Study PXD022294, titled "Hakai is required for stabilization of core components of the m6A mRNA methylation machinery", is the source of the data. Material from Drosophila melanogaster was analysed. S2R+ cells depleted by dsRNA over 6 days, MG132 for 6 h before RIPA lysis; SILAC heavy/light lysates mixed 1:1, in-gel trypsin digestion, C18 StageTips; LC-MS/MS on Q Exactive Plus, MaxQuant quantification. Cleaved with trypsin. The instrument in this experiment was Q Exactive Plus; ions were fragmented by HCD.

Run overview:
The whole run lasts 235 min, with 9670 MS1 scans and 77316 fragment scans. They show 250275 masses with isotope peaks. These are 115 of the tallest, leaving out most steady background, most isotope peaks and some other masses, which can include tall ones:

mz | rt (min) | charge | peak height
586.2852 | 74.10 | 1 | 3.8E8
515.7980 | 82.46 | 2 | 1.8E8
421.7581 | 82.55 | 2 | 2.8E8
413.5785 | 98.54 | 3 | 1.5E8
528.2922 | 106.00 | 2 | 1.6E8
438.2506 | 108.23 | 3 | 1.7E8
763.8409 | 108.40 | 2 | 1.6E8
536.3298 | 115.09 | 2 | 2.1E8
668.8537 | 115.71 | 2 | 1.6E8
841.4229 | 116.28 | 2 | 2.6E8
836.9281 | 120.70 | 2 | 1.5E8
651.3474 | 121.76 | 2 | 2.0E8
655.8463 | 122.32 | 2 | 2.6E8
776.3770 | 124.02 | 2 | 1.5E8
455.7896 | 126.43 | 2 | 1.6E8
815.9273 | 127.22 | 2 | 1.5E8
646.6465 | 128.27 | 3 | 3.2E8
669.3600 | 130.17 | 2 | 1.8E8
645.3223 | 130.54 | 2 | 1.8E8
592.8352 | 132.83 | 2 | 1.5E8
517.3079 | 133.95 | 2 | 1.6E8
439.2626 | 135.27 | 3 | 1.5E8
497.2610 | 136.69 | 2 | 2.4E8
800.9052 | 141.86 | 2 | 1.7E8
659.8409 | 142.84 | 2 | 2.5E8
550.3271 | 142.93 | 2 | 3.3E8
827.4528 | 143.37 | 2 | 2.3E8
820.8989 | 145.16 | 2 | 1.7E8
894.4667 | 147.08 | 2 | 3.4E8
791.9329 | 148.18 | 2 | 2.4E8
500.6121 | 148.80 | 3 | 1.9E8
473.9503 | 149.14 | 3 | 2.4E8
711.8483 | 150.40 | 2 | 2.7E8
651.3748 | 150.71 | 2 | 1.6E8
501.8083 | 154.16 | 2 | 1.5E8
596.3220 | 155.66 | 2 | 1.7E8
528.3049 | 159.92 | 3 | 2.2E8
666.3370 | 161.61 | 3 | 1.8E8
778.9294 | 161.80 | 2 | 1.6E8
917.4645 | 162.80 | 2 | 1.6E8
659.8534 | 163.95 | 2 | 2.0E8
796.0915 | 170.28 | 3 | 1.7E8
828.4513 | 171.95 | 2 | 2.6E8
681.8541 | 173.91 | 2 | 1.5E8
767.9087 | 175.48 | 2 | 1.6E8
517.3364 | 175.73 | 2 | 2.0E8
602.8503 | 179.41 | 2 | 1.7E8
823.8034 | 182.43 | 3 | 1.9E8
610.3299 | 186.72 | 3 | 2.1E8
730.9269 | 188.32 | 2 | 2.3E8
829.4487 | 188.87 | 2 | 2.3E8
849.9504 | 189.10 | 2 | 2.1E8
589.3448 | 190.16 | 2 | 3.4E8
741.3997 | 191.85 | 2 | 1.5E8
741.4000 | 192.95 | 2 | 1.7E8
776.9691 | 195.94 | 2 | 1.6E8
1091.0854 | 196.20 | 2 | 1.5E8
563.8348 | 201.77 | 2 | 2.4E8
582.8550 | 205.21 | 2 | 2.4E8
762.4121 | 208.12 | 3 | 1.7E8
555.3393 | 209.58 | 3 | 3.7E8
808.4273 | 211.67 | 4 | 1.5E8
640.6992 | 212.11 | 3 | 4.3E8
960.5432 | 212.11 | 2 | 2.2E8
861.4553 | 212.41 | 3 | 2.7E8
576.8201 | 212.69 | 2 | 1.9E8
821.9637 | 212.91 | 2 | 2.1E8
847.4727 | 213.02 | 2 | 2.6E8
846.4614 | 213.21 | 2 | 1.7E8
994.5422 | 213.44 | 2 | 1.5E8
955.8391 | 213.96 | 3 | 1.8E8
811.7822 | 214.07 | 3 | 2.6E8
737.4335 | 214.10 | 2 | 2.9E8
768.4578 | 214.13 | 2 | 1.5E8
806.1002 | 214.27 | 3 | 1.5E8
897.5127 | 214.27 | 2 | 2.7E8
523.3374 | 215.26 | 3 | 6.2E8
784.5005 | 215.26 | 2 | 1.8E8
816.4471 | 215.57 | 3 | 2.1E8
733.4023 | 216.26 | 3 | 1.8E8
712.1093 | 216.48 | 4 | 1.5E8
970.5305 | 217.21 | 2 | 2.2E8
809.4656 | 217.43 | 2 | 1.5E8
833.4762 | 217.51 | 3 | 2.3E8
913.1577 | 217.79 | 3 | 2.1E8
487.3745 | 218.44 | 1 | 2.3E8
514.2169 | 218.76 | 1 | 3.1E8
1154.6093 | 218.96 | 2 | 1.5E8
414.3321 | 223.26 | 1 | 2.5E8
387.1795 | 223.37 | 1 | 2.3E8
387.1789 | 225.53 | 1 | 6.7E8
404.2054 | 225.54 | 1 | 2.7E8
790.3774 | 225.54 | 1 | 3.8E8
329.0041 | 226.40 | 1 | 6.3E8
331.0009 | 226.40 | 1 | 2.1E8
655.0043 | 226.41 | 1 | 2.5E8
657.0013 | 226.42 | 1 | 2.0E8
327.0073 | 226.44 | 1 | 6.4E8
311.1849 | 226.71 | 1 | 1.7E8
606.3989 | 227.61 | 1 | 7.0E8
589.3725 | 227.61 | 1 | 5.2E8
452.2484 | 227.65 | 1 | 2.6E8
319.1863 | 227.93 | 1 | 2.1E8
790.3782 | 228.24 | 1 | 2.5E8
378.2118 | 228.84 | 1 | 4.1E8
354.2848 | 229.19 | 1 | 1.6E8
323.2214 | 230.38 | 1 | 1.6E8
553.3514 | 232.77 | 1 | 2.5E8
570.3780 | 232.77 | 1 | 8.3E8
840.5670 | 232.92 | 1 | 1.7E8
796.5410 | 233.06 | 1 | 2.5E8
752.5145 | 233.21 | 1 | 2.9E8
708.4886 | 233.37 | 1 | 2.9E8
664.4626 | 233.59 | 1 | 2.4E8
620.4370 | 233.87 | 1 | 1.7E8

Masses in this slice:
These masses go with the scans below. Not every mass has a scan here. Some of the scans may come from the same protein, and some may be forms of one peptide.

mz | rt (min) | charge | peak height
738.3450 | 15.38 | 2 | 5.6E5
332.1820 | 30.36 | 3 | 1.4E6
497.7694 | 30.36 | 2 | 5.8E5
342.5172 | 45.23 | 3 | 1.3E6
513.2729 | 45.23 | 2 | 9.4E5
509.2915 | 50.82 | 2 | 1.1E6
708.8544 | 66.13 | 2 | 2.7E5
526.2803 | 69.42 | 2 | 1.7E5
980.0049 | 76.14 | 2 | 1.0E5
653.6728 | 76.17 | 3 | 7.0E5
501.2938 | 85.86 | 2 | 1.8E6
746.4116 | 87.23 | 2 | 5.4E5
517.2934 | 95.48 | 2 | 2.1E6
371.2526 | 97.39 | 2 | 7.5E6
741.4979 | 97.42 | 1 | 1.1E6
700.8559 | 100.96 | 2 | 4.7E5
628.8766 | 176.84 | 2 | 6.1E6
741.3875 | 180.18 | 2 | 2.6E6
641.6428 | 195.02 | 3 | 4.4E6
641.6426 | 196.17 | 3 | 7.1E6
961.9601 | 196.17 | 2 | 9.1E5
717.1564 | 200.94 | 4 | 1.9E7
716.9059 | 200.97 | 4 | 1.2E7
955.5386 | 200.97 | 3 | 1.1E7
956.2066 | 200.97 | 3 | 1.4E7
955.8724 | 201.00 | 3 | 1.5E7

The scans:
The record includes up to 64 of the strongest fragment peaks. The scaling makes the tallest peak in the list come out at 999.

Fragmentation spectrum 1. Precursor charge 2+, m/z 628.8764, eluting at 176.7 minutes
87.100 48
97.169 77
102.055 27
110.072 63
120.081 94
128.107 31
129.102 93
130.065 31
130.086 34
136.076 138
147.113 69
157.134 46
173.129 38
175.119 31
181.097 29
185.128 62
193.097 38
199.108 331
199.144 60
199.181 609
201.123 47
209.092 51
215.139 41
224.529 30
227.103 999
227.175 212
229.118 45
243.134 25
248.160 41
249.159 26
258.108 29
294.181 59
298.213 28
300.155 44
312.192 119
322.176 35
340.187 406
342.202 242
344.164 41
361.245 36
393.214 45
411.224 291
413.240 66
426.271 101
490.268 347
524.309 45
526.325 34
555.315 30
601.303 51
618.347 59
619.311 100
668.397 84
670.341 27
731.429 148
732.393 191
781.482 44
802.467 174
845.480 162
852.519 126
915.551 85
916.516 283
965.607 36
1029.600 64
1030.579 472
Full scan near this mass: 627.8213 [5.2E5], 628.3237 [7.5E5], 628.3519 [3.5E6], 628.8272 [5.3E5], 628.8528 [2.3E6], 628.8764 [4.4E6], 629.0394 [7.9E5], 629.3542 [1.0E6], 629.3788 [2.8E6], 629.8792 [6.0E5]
Leading candidate: LIDLALQELTK - confident, 99%
Annotation:
* 102.055 = E immonium
* 129.102 = y1-18
* 130.086 = y1-17
* 147.113 = y1
* 199.181 = a2
* 227.175 = b2
* 248.160 = y2
* 298.213 = int. LAL
* 300.155 = int. DLA
* 342.202 = b3
* 361.245 = y3
* 413.240 = int. IDLA
* 426.271 = int. LALQ
* 526.325 = b5
* 618.347 = y5
* 731.429 = y6
* 802.467 = y7
* 915.551 = y8
* 1030.579 = y9

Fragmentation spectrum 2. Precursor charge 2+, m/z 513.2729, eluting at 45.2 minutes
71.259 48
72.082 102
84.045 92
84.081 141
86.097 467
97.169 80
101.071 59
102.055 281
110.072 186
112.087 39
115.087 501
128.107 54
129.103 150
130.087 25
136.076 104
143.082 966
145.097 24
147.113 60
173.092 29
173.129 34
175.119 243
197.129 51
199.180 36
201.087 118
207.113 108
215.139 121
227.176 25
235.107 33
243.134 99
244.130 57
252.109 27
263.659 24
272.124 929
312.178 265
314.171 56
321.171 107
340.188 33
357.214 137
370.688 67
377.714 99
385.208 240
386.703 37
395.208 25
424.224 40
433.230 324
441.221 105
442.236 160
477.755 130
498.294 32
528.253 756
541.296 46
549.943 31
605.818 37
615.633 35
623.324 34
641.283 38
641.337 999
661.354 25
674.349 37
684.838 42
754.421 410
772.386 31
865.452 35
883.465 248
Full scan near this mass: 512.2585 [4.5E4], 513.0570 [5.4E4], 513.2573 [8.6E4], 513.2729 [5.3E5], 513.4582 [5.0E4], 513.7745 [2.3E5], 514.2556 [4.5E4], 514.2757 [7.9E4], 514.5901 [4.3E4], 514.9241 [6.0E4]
Leading candidate: AAEILSEHR - confident, 99%
Annotation:
* 84.045 = E-18 immonium
* 86.097 = L/I immonium
* 102.055 = E immonium
* 110.072 = H immonium
* 112.087 = R-17 immonium
* 115.087 = a2
* 143.082 = b2
* 173.092 = int. AE-28
* 175.119 = y1
* 199.180 = int. IL-28
* 201.087 = int. AE
* 215.139 = int. EI-28
* 227.176 = int. IL
* 243.134 = int. EI
* 244.130 = a3
* 272.124 = b3
* 312.178 = y2
* 314.171 = int. AEI
* 321.171 = y5^2+
* 357.214 = a4
* 377.714 = y6^2+
* 385.208 = b4
* 433.230 = y7-18^2+
* 441.221 = y3
* 442.236 = y7^2+
* 477.755 = y8^2+
* 498.294 = b5
* 528.253 = y4
* 623.324 = y5-18
* 641.337 = y5
* 754.421 = y6
* 865.452 = y7-18
* 883.465 = y7

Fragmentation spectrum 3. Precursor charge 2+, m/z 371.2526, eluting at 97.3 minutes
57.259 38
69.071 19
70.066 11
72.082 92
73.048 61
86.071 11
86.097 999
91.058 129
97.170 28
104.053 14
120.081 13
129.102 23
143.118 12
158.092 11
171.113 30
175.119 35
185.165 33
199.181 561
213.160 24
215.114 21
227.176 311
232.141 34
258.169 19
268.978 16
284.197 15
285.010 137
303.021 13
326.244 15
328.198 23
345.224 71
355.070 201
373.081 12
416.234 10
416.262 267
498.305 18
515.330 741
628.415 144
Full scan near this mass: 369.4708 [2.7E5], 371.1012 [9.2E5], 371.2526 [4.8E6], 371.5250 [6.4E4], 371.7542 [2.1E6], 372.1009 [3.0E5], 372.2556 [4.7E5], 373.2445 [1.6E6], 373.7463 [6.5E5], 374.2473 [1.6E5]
Leading candidate: ILVAIGR - fairly confident, 95%
Annotation:
* 72.082 = V immonium
* 86.097 = L/I immonium
* 143.118 = int. VA-28
* 158.092 = y1-17
* 171.113 = int. VA
* 175.119 = y1
* 185.165 = int. LV-28
* 199.181 = a2
* 213.160 = int. LV
* 215.114 = y2-17
* 227.176 = b2
* 232.141 = y2
* 258.169 = y5^2+
* 284.197 = int. LVA
* 326.244 = b3
* 328.198 = y3-17
* 345.224 = y3
* 416.262 = y4
* 498.305 = y5-17
* 515.330 = y5
* 628.415 = y6

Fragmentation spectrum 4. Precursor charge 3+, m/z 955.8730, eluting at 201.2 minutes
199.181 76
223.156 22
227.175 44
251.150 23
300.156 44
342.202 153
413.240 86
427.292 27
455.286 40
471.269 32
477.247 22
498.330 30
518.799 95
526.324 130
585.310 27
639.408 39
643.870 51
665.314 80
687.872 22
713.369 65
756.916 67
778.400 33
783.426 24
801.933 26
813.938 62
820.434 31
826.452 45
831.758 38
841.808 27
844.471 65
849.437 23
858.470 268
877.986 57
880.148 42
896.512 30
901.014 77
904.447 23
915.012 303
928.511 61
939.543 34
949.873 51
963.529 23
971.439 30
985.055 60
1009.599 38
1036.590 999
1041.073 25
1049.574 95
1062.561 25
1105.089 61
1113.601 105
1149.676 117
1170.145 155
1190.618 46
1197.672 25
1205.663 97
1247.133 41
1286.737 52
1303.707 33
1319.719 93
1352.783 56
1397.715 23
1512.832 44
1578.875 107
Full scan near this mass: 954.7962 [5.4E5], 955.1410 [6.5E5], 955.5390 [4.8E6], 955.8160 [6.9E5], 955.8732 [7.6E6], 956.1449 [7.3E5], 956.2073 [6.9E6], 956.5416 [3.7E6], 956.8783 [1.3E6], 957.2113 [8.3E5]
Leading candidate: LIDLALQELTKNPEHLPLIQNPAQR at M+1 - confident, 99%
Annotation:
* 199.181 = a2
* 223.156 = int. HL-28
* 227.175 = b2
* 251.150 = int. HL
* 300.156 = int. DLA
* 342.202 = b3
* 413.240 = int. IDLA
* 427.292 = a4
* 455.286 = b4
* 471.269 = y4
* 477.247 = int. PEHL
* 498.330 = a5
* 518.799 = y9^2+
* 526.324 = b5
* 585.310 = y5
* 639.408 = b6
* 643.870 = y11^2+
* 713.369 = y6
* 756.916 = y13^2+
* 813.938 = y14^2+
* 826.452 = y7
* 841.808 = y22^3+
* 858.470 = b15^2+
* 877.986 = y15^2+
* 880.148 = y23^3+
* 896.512 = b8
* 915.012 = b16^2+
* 928.511 = y16^2+
* 939.543 = y8
* 963.529 = b17^2+
* 985.055 = y17^2+
* 1009.599 = b9
* 1036.590 = y9
* 1049.574 = y18^2+
* 1105.089 = y19-17^2+
* 1113.601 = y19^2+
* 1149.676 = y10
* 1170.145 = y20^2+
* 1197.672 = b21^2+
* 1205.663 = y21^2+
* 1286.737 = y11
* 1319.719 = y23^2+
* 1352.783 = b12
* 1512.832 = y13
* 1578.875 = b14

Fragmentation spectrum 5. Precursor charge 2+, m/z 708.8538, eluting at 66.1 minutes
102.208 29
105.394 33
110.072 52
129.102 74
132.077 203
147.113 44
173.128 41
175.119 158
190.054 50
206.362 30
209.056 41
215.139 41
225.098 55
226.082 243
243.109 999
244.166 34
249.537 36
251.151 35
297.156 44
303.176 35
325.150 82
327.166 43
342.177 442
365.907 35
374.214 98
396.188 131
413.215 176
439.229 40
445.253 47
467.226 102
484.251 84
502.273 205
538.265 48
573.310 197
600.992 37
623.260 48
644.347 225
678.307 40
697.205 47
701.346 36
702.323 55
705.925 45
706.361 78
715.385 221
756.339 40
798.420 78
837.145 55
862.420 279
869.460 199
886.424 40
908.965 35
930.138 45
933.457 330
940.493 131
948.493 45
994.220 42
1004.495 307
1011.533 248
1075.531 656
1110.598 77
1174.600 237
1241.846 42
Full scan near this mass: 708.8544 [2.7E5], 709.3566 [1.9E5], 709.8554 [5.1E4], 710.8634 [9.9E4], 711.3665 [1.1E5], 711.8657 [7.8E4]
Leading candidate: NQVAAAM[Oxidation]AAAGAAQR - confident, 99%
Annotation:
* 175.119 = y1
* 225.098 = b2-18
* 226.082 = b2-17
* 243.109 = b2
* 303.176 = y2
* 325.150 = b3-17
* 342.177 = b3
* 374.214 = y3
* 396.188 = b4-17
* 413.215 = b4
* 445.253 = y4
* 484.251 = b5
* 502.273 = y5
* 538.265 = y12^2+
* 573.310 = y6
* 644.347 = y7
* 702.323 = b7
* 715.385 = y8
* 756.339 = b8-17
* 798.420 = y9-64
* 862.420 = y9
* 869.460 = y10-64
* 933.457 = y10
* 940.493 = y11-64
* 1004.495 = y11
* 1011.533 = y12-64
* 1075.531 = y12
* 1110.598 = y13-64
* 1174.600 = y13

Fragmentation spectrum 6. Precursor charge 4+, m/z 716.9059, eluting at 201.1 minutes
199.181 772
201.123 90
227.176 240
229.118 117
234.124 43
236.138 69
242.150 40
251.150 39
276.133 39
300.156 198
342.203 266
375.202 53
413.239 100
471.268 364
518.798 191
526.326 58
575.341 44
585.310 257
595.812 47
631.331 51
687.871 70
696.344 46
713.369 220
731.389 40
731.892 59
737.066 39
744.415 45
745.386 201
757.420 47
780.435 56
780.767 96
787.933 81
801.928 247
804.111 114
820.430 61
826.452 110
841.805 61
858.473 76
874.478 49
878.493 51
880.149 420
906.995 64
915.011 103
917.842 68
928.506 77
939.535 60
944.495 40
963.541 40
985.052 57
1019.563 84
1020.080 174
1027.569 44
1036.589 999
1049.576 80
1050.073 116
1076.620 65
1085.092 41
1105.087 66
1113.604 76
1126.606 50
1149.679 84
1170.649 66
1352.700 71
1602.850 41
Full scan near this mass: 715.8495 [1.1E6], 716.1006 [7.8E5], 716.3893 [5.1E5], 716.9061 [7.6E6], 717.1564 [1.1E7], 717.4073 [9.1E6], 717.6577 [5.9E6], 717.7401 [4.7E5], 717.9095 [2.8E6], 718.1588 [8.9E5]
Against scan 1, the neutral mass is about 1607.86 Da heavier. The peaks in common include scan 1's b2, b3 and b5.
Leading candidate: LIDLALQELTKNPEHLPLIQNPAQR - confident, 99%
Annotation:
* 199.181 = a2
* 201.123 = int. ID-28
* 227.176 = b2
* 229.118 = int. ID
* 236.138 = y4^2+
* 242.150 = int. LQ
* 251.150 = int. HL
* 300.156 = int. DLA
* 342.203 = b3
* 413.239 = int. IDLA
* 471.268 = y4
* 518.798 = y9^2+
* 526.326 = b5
* 575.341 = y10^2+
* 585.310 = y5
* 696.344 = y6-17
* 713.369 = y6
* 780.435 = y20^3+
* 780.767 = y20^3+ M+1
* 804.111 = y21^3+
* 826.452 = y7
* 841.805 = y22^3+
* 858.473 = b15^2+
* 878.493 = b8-18
* 880.149 = y23^3+
* 915.011 = b16^2+
* 917.842 = y24^3+
* 928.506 = y16^2+
* 939.535 = y8
* 963.541 = b17^2+
* 985.052 = y17^2+
* 1019.563 = y9-17
* 1020.080 = b18^2+
* 1036.589 = y9
* 1049.576 = y18^2+
* 1050.073 = y18^2+ M+1
* 1076.620 = b19^2+
* 1105.087 = y19-17^2+
* 1113.604 = y19^2+
* 1149.679 = y10

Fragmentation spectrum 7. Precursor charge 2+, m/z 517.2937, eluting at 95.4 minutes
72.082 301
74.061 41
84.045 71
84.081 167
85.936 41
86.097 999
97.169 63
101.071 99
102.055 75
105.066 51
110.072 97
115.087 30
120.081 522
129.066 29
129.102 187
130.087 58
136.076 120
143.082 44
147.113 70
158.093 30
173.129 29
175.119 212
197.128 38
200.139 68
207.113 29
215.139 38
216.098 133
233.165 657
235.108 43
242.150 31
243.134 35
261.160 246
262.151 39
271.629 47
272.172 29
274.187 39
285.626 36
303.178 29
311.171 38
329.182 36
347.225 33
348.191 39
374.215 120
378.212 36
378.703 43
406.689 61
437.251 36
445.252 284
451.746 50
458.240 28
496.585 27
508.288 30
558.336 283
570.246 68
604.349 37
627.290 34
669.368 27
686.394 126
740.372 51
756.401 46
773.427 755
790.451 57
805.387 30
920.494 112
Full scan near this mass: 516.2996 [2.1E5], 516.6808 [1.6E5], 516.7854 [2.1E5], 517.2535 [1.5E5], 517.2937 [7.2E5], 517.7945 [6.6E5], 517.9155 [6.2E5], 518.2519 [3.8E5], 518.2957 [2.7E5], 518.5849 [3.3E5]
Leading candidate: LFSQLAAQR - confident, 99%
Annotation:
* 84.045 = Q-17 immonium
* 86.097 = L/I immonium
* 101.071 = Q immonium
* 115.087 = int. AA-28
* 120.081 = F immonium
* 143.082 = int. AA
* 158.093 = y1-17
* 175.119 = y1
* 207.113 = int. FS-28
* 216.098 = int. SQ
* 233.165 = a2
* 235.108 = int. FS
* 242.150 = int. QL
* 261.160 = b2
* 303.178 = y2
* 311.171 = int. SQL-18
* 329.182 = int. SQL
* 348.191 = b3
* 374.215 = y3
* 378.212 = y7-18^2+
* 378.703 = y7-17^2+
* 445.252 = y4
* 451.746 = y8-18^2+
* 458.240 = b4-18
* 508.288 = prec-18^2+
* 558.336 = y5
* 669.368 = y6-17
* 686.394 = y6
* 756.401 = y7-17
* 773.427 = y7
* 920.494 = y8

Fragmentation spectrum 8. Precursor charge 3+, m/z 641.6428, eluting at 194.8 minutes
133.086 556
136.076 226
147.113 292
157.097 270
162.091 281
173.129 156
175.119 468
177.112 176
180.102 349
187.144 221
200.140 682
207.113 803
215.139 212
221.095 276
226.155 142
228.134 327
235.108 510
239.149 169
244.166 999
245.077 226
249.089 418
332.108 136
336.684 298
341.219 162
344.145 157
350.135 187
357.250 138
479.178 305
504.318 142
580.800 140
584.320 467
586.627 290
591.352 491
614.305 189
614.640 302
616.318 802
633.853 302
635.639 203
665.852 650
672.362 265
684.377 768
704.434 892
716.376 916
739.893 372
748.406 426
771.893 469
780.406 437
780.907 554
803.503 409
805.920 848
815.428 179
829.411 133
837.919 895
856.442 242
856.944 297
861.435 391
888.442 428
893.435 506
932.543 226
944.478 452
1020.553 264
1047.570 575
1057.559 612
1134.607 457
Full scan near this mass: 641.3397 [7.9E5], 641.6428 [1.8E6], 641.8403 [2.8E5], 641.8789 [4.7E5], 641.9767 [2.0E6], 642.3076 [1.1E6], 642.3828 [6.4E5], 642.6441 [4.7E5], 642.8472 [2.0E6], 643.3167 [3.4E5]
Leading candidate: M[Oxidation]TDQTVAM[Oxidation]LLDC[Nethylmaleimide]IRR - confident, 99%
Annotation:
* 175.119 = y1
* 221.095 = a2
* 249.089 = b2
* 336.684 = y4^2+
* 580.800 = y8^2+
* 584.320 = y9-64^2+
* 616.318 = y9^2+
* 633.853 = y10-64^2+
* 635.639 = prec-18^3+
* 665.852 = y10^2+
* 672.362 = y4
* 684.377 = y11-64^2+
* 716.376 = y11^2+
* 748.406 = y12-64^2+
* 771.893 = y12-17^2+
* 780.406 = y12^2+
* 780.907 = y12^2+ M+1
* 805.920 = y13-64^2+
* 829.411 = y13-17^2+
* 837.919 = y13^2+
* 856.442 = y14-64^2+
* 856.944 = y14-64^2+ M+1
* 888.442 = y14^2+
Likely also present: FSDEVLSFLPK, 2+, precursor 641.34. Ions: y1 147.113, b2 235.108, y2 244.166, b3 350.135, y3 357.250, b4 479.178, y4 504.318, y5 591.352, y6 704.434, y7 803.503, y8 932.543, y9 1047.570, y10 1134.607

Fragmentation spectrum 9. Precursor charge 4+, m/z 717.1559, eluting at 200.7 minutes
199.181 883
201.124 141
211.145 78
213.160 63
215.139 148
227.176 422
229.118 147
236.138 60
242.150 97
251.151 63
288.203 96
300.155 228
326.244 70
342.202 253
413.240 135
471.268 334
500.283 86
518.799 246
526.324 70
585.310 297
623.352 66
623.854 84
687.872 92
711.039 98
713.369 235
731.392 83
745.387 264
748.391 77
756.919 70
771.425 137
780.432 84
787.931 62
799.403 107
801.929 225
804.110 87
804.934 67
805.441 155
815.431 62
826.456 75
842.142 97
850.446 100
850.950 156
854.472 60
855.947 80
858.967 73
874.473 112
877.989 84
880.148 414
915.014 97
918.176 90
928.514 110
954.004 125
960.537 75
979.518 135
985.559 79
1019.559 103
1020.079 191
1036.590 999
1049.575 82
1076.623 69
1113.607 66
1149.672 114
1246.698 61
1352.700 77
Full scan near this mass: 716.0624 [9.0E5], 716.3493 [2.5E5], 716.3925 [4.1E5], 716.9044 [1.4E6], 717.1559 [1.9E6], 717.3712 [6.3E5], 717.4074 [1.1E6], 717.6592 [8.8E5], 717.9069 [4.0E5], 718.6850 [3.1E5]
Leading candidate: LIDLALQELTKNPEHLPLIQNPAQR at M+1 - confident, 99%
Annotation:
* 199.181 = a2
* 201.124 = int. ID-28
* 211.145 = int. LP
* 215.139 = int. LT
* 227.176 = b2
* 229.118 = int. ID
* 236.138 = y4^2+
* 242.150 = int. LQ
* 251.151 = int. HL
* 300.155 = int. DLA
* 342.202 = b3
* 413.240 = int. IDLA
* 471.268 = y4
* 518.799 = y9^2+
* 526.324 = b5
* 585.310 = y5
* 713.369 = y6
* 756.919 = y13^2+
* 780.432 = y20^3+
* 804.110 = y21^3+
* 804.934 = y14-18^2+
* 805.441 = y14-18^2+ M+1
* 826.456 = y7
* 877.989 = y15^2+
* 880.148 = y23^3+
* 915.014 = b16^2+
* 928.514 = y16^2+
* 1019.559 = y9-17
* 1020.079 = b18^2+
* 1036.590 = y9
* 1049.575 = y18^2+
* 1076.623 = b19^2+
* 1113.607 = y19^2+
* 1149.672 = y10

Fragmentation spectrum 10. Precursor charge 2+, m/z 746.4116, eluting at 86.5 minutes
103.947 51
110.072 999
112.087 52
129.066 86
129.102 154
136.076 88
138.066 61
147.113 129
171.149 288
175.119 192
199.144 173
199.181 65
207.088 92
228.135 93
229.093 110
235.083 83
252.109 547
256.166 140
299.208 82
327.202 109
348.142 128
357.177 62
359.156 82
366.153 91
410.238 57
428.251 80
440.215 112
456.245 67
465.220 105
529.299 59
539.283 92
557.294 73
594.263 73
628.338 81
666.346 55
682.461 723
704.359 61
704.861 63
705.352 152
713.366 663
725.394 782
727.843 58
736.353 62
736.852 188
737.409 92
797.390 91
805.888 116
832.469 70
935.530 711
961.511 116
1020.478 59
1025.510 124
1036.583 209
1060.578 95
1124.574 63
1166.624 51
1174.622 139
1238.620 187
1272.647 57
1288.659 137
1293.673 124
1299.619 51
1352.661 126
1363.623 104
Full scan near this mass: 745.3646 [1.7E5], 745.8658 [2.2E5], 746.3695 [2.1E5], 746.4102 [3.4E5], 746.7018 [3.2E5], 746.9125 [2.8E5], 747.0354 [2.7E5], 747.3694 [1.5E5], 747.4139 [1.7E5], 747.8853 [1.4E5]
Leading candidate: VVGAETPLPPAANQK - confident, 99%
Annotation:
* 129.102 = y1-18
* 147.113 = y1
* 171.149 = a2
* 199.144 = b2
* 228.135 = int. VGA
* 256.166 = b3
* 299.208 = a4
* 327.202 = b4
* 357.177 = int. VGAE
* 359.156 = int. GAET
* 428.251 = a5
* 456.245 = b5
* 529.299 = a6
* 539.283 = b6-18
* 557.294 = b6
* 628.338 = y6
* 725.394 = y7
* 737.409 = prec-18^2+
* 935.530 = y9
* 1036.583 = y10
* 1293.673 = y13

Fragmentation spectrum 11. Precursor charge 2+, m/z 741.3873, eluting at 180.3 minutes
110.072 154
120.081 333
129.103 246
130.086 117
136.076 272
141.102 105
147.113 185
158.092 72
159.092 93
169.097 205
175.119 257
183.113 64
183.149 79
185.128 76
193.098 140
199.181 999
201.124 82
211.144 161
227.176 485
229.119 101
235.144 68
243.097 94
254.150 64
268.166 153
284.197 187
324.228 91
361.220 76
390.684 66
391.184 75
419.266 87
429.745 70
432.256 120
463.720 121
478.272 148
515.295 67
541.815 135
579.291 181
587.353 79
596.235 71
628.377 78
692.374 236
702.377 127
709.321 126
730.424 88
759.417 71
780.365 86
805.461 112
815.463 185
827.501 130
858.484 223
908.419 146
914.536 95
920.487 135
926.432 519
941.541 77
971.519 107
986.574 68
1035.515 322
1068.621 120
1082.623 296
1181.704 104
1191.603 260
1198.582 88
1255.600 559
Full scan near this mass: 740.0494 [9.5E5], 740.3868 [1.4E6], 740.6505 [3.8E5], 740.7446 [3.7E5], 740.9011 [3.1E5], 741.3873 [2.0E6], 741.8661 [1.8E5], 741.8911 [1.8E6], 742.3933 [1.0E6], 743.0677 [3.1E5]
Leading candidate: LLGYDDLLM[Oxidation]ASVR - confident, 99%
Annotation:
* 136.076 = Y immonium
* 158.092 = y1-17
* 175.119 = y1
* 199.181 = a2
* 227.176 = b2
* 284.197 = b3
* 361.220 = y3
* 432.256 = y4
* 515.295 = y5-64
* 579.291 = y5
* 628.377 = y6-64
* 692.374 = y6
* 805.461 = y7
* 920.487 = y8
* 971.519 = y9-64
* 1035.515 = y9
* 1191.603 = y11-64
* 1198.582 = y10
* 1255.600 = y11

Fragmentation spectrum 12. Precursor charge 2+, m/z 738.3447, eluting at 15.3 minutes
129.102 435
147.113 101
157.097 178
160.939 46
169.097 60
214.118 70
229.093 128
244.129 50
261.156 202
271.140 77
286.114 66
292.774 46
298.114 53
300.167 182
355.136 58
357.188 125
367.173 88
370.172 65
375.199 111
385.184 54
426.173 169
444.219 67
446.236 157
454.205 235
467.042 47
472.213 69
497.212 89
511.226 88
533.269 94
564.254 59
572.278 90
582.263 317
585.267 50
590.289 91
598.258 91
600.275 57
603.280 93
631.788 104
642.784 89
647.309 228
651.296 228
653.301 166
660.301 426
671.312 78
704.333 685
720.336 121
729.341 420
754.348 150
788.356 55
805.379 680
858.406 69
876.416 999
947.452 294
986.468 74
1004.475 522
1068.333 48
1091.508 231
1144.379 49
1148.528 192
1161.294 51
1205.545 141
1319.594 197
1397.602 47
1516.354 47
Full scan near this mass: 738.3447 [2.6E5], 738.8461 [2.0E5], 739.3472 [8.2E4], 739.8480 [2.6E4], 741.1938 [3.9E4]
Leading candidate: GVGGGGSGAATGGGSANNK - confident, 99%
Annotation:
* 129.102 = a2
* 147.113 = y1
* 157.097 = b2
* 214.118 = b3
* 229.093 = int. NN
* 244.129 = y2-17
* 261.156 = y2
* 271.140 = b4
* 357.188 = y3-18
* 367.173 = b6-18
* 375.199 = y3
* 385.184 = b6
* 444.219 = a7
* 446.236 = y4
* 454.205 = b7-18
* 472.213 = b7
* 511.226 = b8-18
* 533.269 = y5
* 572.278 = y6-18
* 582.263 = b9-18
* 590.289 = y6
* 600.275 = b9
* 603.280 = y15^2+
* 631.788 = y16^2+
* 647.309 = y7
* 651.296 = y17-18^2+
* 653.301 = b10-18
* 660.301 = y17^2+
* 671.312 = b10
* 704.333 = y8
* 729.341 = prec-18^2+
* 754.348 = b11-18
* 788.356 = y9-17
* 805.379 = y9
* 858.406 = y10-18
* 876.416 = y10
* 947.452 = y11
* 986.468 = y12-18
* 1004.475 = y12
* 1091.508 = y13
* 1148.528 = y14
* 1205.545 = y15
* 1319.594 = y17

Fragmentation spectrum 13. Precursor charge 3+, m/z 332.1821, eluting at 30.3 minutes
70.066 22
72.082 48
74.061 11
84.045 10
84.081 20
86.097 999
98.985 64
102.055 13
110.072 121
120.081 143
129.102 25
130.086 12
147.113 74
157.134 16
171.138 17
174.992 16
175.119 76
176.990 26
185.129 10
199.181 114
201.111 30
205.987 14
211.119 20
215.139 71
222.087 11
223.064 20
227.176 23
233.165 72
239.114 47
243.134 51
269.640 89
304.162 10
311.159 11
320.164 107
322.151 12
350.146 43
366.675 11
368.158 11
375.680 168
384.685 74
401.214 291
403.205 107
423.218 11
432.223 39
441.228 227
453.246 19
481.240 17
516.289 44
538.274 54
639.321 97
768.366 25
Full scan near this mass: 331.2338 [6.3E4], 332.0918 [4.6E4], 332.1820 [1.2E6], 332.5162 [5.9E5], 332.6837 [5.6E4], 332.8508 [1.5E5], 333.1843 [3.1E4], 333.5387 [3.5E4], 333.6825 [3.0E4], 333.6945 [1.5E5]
Leading candidate: ILETHPER - confident, 99%
Annotation:
* 70.066 = P immonium
* 74.061 = T immonium
* 84.045 = E-18 immonium
* 86.097 = L/I immonium
* 102.055 = E immonium
* 110.072 = H immonium
* 175.119 = y1
* 199.181 = a2
* 201.111 = y3^2+
* 211.119 = int. TH-28
* 215.139 = int. LE-28
* 227.176 = b2
* 239.114 = int. TH
* 243.134 = int. LE
* 269.640 = y4^2+
* 304.162 = y2
* 311.159 = y5-18^2+
* 320.164 = y5^2+
* 350.146 = int. ETH-18
* 368.158 = int. ETH
* 375.680 = y6-18^2+
* 384.685 = y6^2+
* 401.214 = y3
* 432.223 = y7-18^2+
* 441.228 = y7^2+
* 481.240 = int. LETH
* 538.274 = y4
* 639.321 = y5
* 768.366 = y6

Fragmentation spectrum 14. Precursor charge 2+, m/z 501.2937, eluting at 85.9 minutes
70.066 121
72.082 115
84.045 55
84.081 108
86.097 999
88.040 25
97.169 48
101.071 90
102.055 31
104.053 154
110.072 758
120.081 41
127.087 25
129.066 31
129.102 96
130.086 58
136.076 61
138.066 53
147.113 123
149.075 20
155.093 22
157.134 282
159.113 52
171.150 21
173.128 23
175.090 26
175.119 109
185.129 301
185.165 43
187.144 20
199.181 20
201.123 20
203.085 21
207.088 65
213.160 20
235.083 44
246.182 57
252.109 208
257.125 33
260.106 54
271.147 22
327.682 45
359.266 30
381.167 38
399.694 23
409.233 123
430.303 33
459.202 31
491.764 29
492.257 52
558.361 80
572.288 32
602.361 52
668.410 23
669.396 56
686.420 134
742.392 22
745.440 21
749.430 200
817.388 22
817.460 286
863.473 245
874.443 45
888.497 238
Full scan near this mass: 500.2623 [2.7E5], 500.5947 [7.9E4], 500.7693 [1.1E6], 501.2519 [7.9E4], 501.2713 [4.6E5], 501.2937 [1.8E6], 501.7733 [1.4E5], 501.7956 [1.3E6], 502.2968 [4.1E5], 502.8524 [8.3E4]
Leading candidate: IAMQQAIVK - confident, 99%
Annotation:
* 72.082 = V immonium
* 84.045 = Q-17 immonium
* 84.081 = K-17 immonium
* 86.097 = L/I immonium
* 101.071 = Q immonium
* 104.053 = M immonium
* 129.102 = y1-18
* 130.086 = y1-17
* 147.113 = y1
* 157.134 = a2
* 175.090 = int. AM-28
* 185.129 = b2
* 185.165 = int. IV-28
* 203.085 = int. AM
* 213.160 = int. IV
* 246.182 = y2
* 257.125 = int. QQ
* 260.106 = int. MQ
* 359.266 = y3
* 409.233 = y7^2+
* 430.303 = y4
* 459.202 = int. AMQQ
* 558.361 = y5
* 572.288 = b5
* 669.396 = y6-17
* 686.420 = y6
* 817.460 = y7
* 888.497 = y8

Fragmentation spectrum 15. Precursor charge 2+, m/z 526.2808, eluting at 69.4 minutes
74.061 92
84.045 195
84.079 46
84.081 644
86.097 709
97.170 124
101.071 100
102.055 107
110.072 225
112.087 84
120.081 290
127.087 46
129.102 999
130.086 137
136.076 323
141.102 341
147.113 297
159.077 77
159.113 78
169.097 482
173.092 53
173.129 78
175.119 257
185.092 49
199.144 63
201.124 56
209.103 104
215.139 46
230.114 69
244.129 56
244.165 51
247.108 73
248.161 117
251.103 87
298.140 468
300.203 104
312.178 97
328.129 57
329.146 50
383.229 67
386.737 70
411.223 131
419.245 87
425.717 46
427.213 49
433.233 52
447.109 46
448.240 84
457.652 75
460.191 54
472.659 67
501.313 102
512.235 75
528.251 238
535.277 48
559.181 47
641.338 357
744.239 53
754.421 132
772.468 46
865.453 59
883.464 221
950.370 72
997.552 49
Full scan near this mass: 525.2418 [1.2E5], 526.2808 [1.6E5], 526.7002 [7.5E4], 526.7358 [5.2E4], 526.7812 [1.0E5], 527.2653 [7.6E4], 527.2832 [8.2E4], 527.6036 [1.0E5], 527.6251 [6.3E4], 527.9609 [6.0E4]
Compared with scan 2, this peptide measures about 26.02 Da heavier. Recurring here: that scan's y1, y2, y4, y5, y6 and y7. Shifted by that mass: that scan's b2 to 169.097, b3 to 298.140, b4 to 411.223.
Leading candidate: [Delta:H(2)C(2)]-AAEILSEHR - leaning, 80%
Annotation:
* 84.045 = E-18 immonium
* 86.097 = L/I immonium
* 102.055 = E immonium
* 110.072 = H immonium
* 112.087 = R-17 immonium
* 141.102 = a2
* 169.097 = b2
* 175.119 = y1
* 298.140 = b3
* 312.178 = y2
* 383.229 = a4
* 411.223 = b4
* 433.233 = y7-18^2+
* 528.251 = y4
* 641.338 = y5
* 754.421 = y6
* 865.453 = y7-18
* 883.464 = y7

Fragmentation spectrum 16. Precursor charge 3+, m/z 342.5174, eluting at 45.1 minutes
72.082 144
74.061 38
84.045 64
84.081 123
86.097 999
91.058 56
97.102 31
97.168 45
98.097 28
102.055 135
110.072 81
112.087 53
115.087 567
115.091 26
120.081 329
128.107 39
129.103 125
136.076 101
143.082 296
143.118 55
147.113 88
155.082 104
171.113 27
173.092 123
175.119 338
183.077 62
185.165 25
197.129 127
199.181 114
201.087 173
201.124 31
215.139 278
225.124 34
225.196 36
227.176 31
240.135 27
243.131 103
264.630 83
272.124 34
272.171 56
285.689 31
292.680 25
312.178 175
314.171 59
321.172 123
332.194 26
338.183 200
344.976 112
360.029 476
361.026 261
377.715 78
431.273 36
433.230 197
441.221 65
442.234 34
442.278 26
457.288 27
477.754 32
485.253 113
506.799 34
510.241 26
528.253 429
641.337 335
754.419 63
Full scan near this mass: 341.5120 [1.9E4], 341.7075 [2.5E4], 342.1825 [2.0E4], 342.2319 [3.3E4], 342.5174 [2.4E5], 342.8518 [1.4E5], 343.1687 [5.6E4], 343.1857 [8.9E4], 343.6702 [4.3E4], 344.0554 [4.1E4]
Same neutral mass as scan 2, in a different charge state and at about the same time. Shared peaks include that scan's y3, y4, y5, y5^2+, y6, y6^2+, y7^2+ and y8^2+.
Leading candidate: AAEILSEHR - confident, 99%
Annotation:
* 84.045 = E-18 immonium
* 86.097 = L/I immonium
* 102.055 = E immonium
* 110.072 = H immonium
* 112.087 = R-17 immonium
* 115.087 = a2
* 143.082 = b2
* 173.092 = int. AE-28
* 175.119 = y1
* 183.077 = int. AE-18
* 199.181 = int. IL-28
* 201.087 = int. AE
* 201.124 = int. LS
* 227.176 = int. IL
* 264.630 = y4^2+
* 272.124 = b3
* 312.178 = y2
* 314.171 = int. AEI
* 321.172 = y5^2+
* 377.715 = y6^2+
* 433.230 = y7-18^2+
* 441.221 = y3
* 442.234 = y7^2+
* 477.754 = y8^2+
* 510.241 = y4-18
* 528.253 = y4
* 641.337 = y5
* 754.419 = y6

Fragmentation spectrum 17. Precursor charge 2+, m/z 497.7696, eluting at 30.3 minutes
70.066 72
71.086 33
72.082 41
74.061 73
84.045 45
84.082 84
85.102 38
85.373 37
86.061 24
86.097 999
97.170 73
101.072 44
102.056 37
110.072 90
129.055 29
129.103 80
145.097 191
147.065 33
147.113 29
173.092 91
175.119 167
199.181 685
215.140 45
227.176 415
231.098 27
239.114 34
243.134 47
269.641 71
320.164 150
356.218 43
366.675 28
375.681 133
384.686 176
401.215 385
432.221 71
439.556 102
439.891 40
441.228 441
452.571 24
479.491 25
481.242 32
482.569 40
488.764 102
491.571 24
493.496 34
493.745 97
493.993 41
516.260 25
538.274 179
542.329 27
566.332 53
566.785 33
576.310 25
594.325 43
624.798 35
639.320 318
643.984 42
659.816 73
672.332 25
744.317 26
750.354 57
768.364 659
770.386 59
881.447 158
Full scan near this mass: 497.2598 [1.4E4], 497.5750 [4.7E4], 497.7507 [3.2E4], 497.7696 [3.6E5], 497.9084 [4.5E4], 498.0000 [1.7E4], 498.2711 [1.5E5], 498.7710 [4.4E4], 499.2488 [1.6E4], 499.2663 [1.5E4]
The same neutral mass as scan 13, in a different charge state and at about the same time. Recurring here: that scan's y3, y4, y4^2+, y5, y5^2+, y6, y6^2+ and y7^2+.
Leading candidate: ILETHPER - confident, 99%
Annotation:
* 70.066 = P immonium
* 74.061 = T immonium
* 84.045 = E-18 immonium
* 86.097 = L/I immonium
* 102.056 = E immonium
* 110.072 = H immonium
* 175.119 = y1
* 199.181 = a2
* 215.140 = int. LE-28
* 227.176 = b2
* 231.098 = int. ET
* 239.114 = int. TH
* 243.134 = int. LE
* 269.641 = y4^2+
* 320.164 = y5^2+
* 356.218 = b3
* 375.681 = y6-18^2+
* 384.686 = y6^2+
* 401.215 = y3
* 432.221 = y7-18^2+
* 441.228 = y7^2+
* 481.242 = int. LETH
* 488.764 = prec-18^2+
* 538.274 = y4
* 566.332 = a5
* 576.310 = b5-18
* 594.325 = b5
* 639.320 = y5
* 750.354 = y6-18
* 768.364 = y6
* 881.447 = y7

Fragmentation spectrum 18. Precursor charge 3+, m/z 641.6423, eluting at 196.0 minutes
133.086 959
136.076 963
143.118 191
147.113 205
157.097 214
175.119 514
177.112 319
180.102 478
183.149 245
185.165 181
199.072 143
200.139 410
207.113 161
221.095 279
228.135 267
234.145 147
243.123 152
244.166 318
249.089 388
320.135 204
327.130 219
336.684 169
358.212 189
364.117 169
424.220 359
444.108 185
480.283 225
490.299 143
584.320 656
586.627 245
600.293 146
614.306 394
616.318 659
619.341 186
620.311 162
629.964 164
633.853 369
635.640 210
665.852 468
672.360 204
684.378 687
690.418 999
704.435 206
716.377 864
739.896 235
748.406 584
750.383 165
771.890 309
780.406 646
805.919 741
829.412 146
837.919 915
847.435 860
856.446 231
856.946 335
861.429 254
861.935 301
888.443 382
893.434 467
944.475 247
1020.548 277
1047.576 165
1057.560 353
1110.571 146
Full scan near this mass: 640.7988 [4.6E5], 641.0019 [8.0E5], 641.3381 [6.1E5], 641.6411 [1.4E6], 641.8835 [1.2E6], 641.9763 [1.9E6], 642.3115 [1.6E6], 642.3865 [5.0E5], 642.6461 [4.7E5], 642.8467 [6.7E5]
Same precursor as scan 8. Shared peaks include scan 8's y4, y4^2+, y9^2+, y10^2+, y11^2+, y12^2+, y13^2+ and y14^2+.
Leading candidate: M[Oxidation]TDQTVAM[Oxidation]LLDC[Nethylmaleimide]IRR - confident, 99%
Annotation:
* 175.119 = y1
* 221.095 = a2
* 249.089 = b2
* 336.684 = y4^2+
* 364.117 = b3
* 584.320 = y9-64^2+
* 616.318 = y9^2+
* 620.311 = prec-64^3+
* 633.853 = y10-64^2+
* 635.640 = prec-18^3+
* 665.852 = y10^2+
* 672.360 = y4
* 684.378 = y11-64^2+
* 716.377 = y11^2+
* 748.406 = y12-64^2+
* 771.890 = y12-17^2+
* 780.406 = y12^2+
* 805.919 = y13-64^2+
* 829.412 = y13-17^2+
* 837.919 = y13^2+
* 856.446 = y14-64^2+
* 856.946 = y14-64^2+ M+1
* 888.443 = y14^2+

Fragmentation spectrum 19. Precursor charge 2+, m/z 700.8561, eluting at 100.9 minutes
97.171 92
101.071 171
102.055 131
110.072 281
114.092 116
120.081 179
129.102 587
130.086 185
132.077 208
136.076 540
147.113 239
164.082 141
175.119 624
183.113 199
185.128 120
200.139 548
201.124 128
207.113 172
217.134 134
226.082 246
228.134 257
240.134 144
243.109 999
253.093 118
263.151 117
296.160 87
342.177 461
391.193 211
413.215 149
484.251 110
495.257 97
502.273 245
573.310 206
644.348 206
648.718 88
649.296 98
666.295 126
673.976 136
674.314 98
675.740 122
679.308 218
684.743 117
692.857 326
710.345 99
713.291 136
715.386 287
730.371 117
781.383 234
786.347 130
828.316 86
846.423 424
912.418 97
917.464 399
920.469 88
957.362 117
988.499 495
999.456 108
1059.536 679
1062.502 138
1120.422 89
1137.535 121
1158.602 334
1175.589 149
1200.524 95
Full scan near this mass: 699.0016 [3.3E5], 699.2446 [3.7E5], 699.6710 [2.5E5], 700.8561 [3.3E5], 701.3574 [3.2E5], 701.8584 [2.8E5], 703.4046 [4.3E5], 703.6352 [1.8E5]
Against scan 5, this peptide measures about 16.00 Da lighter. Recurring here: scan 5's b3, b4, b5, y1, y5, y6, y7 and y8. Moved by the same mass: scan 5's y9 to 846.423, y10 to 917.464, y11 to 988.499, y12 to 1059.536, y13 to 1158.602.
Leading candidate: NQVAAAMAAAGAAQR - confident, 99%
Annotation:
* 101.071 = Q immonium
* 175.119 = y1
* 200.139 = int. QV-28
* 226.082 = b2-17
* 228.134 = int. QV
* 243.109 = b2
* 342.177 = b3
* 413.215 = b4
* 484.251 = b5
* 502.273 = y5
* 573.310 = y6
* 644.348 = y7
* 715.386 = y8
* 846.423 = y9
* 917.464 = y10
* 988.499 = y11
* 1059.536 = y12
* 1158.602 = y13

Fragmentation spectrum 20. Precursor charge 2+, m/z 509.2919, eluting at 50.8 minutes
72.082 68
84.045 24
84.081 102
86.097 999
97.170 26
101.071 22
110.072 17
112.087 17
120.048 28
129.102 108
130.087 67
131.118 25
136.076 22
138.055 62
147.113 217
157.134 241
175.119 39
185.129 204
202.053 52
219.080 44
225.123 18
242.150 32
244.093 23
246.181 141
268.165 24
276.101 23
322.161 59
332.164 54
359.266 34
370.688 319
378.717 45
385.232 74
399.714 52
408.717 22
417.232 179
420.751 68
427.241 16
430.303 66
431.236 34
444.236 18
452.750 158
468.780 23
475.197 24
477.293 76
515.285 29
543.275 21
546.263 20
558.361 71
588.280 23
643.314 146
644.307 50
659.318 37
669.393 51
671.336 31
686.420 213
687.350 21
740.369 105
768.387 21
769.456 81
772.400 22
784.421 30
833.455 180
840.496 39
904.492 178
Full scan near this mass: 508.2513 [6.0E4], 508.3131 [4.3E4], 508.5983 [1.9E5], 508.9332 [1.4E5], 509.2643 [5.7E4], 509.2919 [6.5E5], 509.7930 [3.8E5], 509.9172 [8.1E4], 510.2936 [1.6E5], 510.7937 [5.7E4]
Against scan 14, the neutral mass is about 16.00 Da heavier. The peaks in common include scan 14's b2, y1, y2, y3, y4, y5 and y6. Moved by the same mass, divided by the ion's charge: that scan's b5 to 588.280, y7 to 833.455, y7^2+ to 417.232, y8 to 904.492.
Leading candidate: IAM[Oxidation]QQAIVK - confident, 99%
Annotation:
* 72.082 = V immonium
* 84.045 = Q-17 immonium
* 84.081 = K-17 immonium
* 86.097 = L/I immonium
* 101.071 = Q immonium
* 129.102 = y1-18
* 130.087 = y1-17
* 147.113 = y1
* 157.134 = a2
* 185.129 = b2
* 219.080 = int. AM[Oxidation]
* 246.181 = y2
* 268.165 = b3-64
* 276.101 = int. M[Oxidation]Q
* 332.164 = b3
* 359.266 = y3
* 385.232 = y7-64^2+
* 408.717 = y7-17^2+
* 417.232 = y7^2+
* 420.751 = y8-64^2+
* 430.303 = y4
* 444.236 = y8-17^2+
* 452.750 = y8^2+
* 475.197 = int. AM[Oxidation]QQ
* 477.293 = prec-64^2+
* 558.361 = y5
* 588.280 = b5
* 659.318 = b6
* 669.393 = y6-17
* 686.420 = y6
* 769.456 = y7-64
* 772.400 = b7
* 833.455 = y7
* 840.496 = y8-64
* 904.492 = y8

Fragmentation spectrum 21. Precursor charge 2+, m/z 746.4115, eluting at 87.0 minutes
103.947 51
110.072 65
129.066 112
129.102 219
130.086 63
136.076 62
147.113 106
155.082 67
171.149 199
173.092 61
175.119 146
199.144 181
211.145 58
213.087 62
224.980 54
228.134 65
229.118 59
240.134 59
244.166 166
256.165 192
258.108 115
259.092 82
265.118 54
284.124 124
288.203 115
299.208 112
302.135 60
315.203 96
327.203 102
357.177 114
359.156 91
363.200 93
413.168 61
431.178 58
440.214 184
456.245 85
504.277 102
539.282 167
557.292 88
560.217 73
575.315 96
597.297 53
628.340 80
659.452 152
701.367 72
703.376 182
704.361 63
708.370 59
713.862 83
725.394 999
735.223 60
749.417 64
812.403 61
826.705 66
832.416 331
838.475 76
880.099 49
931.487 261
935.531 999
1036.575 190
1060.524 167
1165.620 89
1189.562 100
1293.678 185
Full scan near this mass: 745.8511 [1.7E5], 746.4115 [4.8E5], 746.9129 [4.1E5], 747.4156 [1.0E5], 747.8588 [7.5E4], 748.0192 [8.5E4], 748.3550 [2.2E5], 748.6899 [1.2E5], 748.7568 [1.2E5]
Same precursor as scan 10 and at about the same time. Recurring here: scan 10's b5, b6, y1, y6, y7, y9, y10 and y13.
Leading candidate: VVGAETPLPPAANQK - confident, 99%
Annotation:
* 129.066 = int. GA
* 129.102 = y1-18
* 130.086 = y1-17
* 147.113 = y1
* 171.149 = a2
* 199.144 = b2
* 211.145 = int. PL
* 228.134 = int. VGA
* 240.134 = int. PAA
* 256.165 = b3
* 258.108 = int. GAE
* 284.124 = int. AET-18
* 299.208 = a4
* 302.135 = int. AET
* 327.203 = b4
* 357.177 = int. VGAE
* 359.156 = int. GAET
* 363.200 = y7^2+
* 456.245 = b5
* 539.282 = b6-18
* 557.292 = b6
* 628.340 = y6
* 708.370 = y7-17
* 725.394 = y7
* 749.417 = b8-18
* 838.475 = y8
* 935.531 = y9
* 1036.575 = y10
* 1165.620 = y11
* 1293.678 = y13

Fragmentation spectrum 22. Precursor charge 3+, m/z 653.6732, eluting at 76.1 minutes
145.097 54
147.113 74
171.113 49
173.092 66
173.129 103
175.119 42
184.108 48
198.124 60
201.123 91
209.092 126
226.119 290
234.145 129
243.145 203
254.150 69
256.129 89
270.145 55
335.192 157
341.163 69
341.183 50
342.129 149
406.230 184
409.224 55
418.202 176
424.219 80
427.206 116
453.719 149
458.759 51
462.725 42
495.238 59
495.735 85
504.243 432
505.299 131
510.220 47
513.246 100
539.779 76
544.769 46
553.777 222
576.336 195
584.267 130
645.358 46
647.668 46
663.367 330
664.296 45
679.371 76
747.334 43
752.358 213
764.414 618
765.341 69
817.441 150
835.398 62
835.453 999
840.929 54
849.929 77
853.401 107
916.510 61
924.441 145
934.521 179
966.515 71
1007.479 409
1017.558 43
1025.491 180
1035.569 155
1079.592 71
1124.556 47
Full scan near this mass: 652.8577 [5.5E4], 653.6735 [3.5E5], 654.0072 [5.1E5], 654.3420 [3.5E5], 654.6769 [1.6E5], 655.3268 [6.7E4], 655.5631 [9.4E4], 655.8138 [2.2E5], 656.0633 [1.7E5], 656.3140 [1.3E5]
Leading candidate: NKPDEPATATVATSAVATSK - confident, 99%
Annotation:
* 145.097 = int. AT-28
* 147.113 = y1
* 171.113 = int. VA
* 173.092 = int. AT
* 173.129 = int. TV-28
* 201.123 = int. TV
* 226.119 = b2-17
* 234.145 = y2
* 243.145 = b2
* 270.145 = int. PAT
* 335.192 = y3
* 341.163 = b6^2+
* 341.183 = int. KPD
* 342.129 = int. PDE
* 406.230 = y4
* 409.224 = y9-18^2+
* 418.202 = b8-18^2+
* 427.206 = b8^2+
* 453.719 = b9-18^2+
* 458.759 = y10-18^2+
* 462.725 = b9^2+
* 504.243 = b10-18^2+
* 505.299 = y5
* 510.220 = int. PDEPA
* 513.246 = b10^2+
* 553.777 = b11-18^2+
* 576.336 = y6
* 584.267 = b5
* 645.358 = y7-18
* 647.668 = prec-18^3+
* 663.367 = y7
* 664.296 = b6-17
* 679.371 = y15-18^2+
* 752.358 = b7
* 764.414 = y8
* 817.441 = y9-18
* 835.398 = b8-18
* 835.453 = y9
* 849.929 = y18-18^2+
* 853.401 = b8
* 916.510 = y10-18
* 924.441 = b9
* 934.521 = y10
* 1007.479 = b10-18
* 1017.558 = y11-18
* 1025.491 = b10
* 1035.569 = y11
* 1124.556 = b11

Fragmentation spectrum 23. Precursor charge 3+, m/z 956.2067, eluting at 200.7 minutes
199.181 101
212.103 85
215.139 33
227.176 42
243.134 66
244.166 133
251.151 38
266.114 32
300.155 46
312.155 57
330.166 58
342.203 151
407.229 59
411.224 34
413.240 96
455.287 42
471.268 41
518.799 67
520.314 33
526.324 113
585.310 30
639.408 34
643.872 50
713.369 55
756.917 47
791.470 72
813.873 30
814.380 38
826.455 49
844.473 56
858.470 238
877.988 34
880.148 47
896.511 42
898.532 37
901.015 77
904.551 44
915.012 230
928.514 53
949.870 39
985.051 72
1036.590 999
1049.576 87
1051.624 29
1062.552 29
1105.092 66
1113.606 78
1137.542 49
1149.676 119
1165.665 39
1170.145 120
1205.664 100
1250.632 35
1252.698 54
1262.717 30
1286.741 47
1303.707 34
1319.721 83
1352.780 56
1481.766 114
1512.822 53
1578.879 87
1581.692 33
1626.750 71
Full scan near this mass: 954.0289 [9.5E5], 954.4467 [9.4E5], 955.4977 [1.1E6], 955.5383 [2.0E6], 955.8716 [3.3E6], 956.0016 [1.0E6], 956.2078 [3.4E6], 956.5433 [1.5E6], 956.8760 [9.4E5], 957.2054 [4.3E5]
Leading candidate: LIDLALQELTKNPEHLPLIQNPAQR at M+2 - confident, 99%
Annotation:
* 199.181 = a2
* 212.103 = int. NP
* 215.139 = int. LT
* 227.176 = b2
* 243.134 = int. EL
* 251.151 = int. HL
* 300.155 = int. DLA
* 342.203 = b3
* 413.240 = int. IDLA
* 455.287 = b4
* 471.268 = y4
* 518.799 = y9^2+
* 526.324 = b5
* 585.310 = y5
* 639.408 = b6
* 643.872 = y11^2+
* 713.369 = y6
* 756.917 = y13^2+
* 826.455 = y7
* 858.470 = b15^2+
* 877.988 = y15^2+
* 880.148 = y23^3+
* 896.511 = b8
* 915.012 = b16^2+
* 928.514 = y16^2+
* 949.870 = prec-17^3+
* 985.051 = y17^2+
* 1036.590 = y9
* 1049.576 = y18^2+
* 1105.092 = y19-17^2+
* 1113.606 = y19^2+
* 1149.676 = y10
* 1170.145 = y20^2+
* 1205.664 = y21^2+
* 1286.741 = y11
* 1319.721 = y23^2+
* 1352.780 = b12
* 1512.822 = y13
* 1578.879 = b14

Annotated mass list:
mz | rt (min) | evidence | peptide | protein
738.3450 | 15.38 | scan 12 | GVGGGGSGAATGGGSANNK | c11.1
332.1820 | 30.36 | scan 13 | ILETHPER | c11.1
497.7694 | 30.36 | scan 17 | ILETHPER | c11.1
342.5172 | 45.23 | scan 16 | AAEILSEHR | c11.1
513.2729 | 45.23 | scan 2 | AAEILSEHR | c11.1
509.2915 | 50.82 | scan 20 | IAM[Oxidation]QQAIVK | c11.1
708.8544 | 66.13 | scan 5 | NQVAAAM[Oxidation]AAAGAAQR | LD33689p (Q7K4L9)
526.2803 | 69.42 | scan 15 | [Delta:H(2)C(2)]-AAEILSEHR (uncertain) | c11.1, if the peptide is right
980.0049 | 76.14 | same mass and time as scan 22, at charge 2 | NKPDEPATATVATSAVATSK | LD33689p (Q7K4L9)
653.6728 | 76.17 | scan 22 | NKPDEPATATVATSAVATSK | LD33689p (Q7K4L9)
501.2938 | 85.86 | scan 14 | IAMQQAIVK | c11.1
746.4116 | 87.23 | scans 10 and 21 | VVGAETPLPPAANQK | c11.1
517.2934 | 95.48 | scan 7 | LFSQLAAQR | LD33689p (Q7K4L9)
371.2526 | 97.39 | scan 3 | ILVAIGR | c11.1
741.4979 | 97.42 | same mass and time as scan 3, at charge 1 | ILVAIGR | c11.1
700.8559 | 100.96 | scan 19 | NQVAAAMAAAGAAQR | LD33689p (Q7K4L9)
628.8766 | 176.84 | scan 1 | LIDLALQELTK | c11.1
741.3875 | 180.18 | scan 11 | LLGYDDLLM[Oxidation]ASVR | LD33689p (Q7K4L9)
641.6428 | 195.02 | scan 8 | M[Oxidation]TDQTVAM[Oxidation]LLDC[Nethylmaleimide]IRR | c11.1
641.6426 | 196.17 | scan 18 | M[Oxidation]TDQTVAM[Oxidation]LLDC[Nethylmaleimide]IRR | c11.1
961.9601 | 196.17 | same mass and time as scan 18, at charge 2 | M[Oxidation]TDQTVAM[Oxidation]LLDC[Nethylmaleimide]IRR | c11.1
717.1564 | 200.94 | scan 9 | LIDLALQELTKNPEHLPLIQNPAQR at M+1 | c11.1
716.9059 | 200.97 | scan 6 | LIDLALQELTKNPEHLPLIQNPAQR | c11.1
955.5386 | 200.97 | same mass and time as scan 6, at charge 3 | LIDLALQELTKNPEHLPLIQNPAQR | c11.1
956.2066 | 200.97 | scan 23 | LIDLALQELTKNPEHLPLIQNPAQR at M+2 | c11.1
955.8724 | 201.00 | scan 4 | LIDLALQELTKNPEHLPLIQNPAQR at M+1 | c11.1

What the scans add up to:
- Scans 1, 2, 3, 4, 6, 8, 9, 10, 12, 13, 14, 16, 17, 18, 20, 21 and 23: 9 peptides of C11.1, isoform A (c11.1, Q9W350). These scans cover residues 5-23, 71-96 and 102-163 of its 1742 residues. Scan 15 may belong here too.
- Scans 5, 7, 11, 19 and 22: 4 peptides of LD33689p (R5_2R:11947059..11948303, Q7K4L9). These scans cover residues 272-284, 542-550, 621-635 and 834-853 of its 960 residues.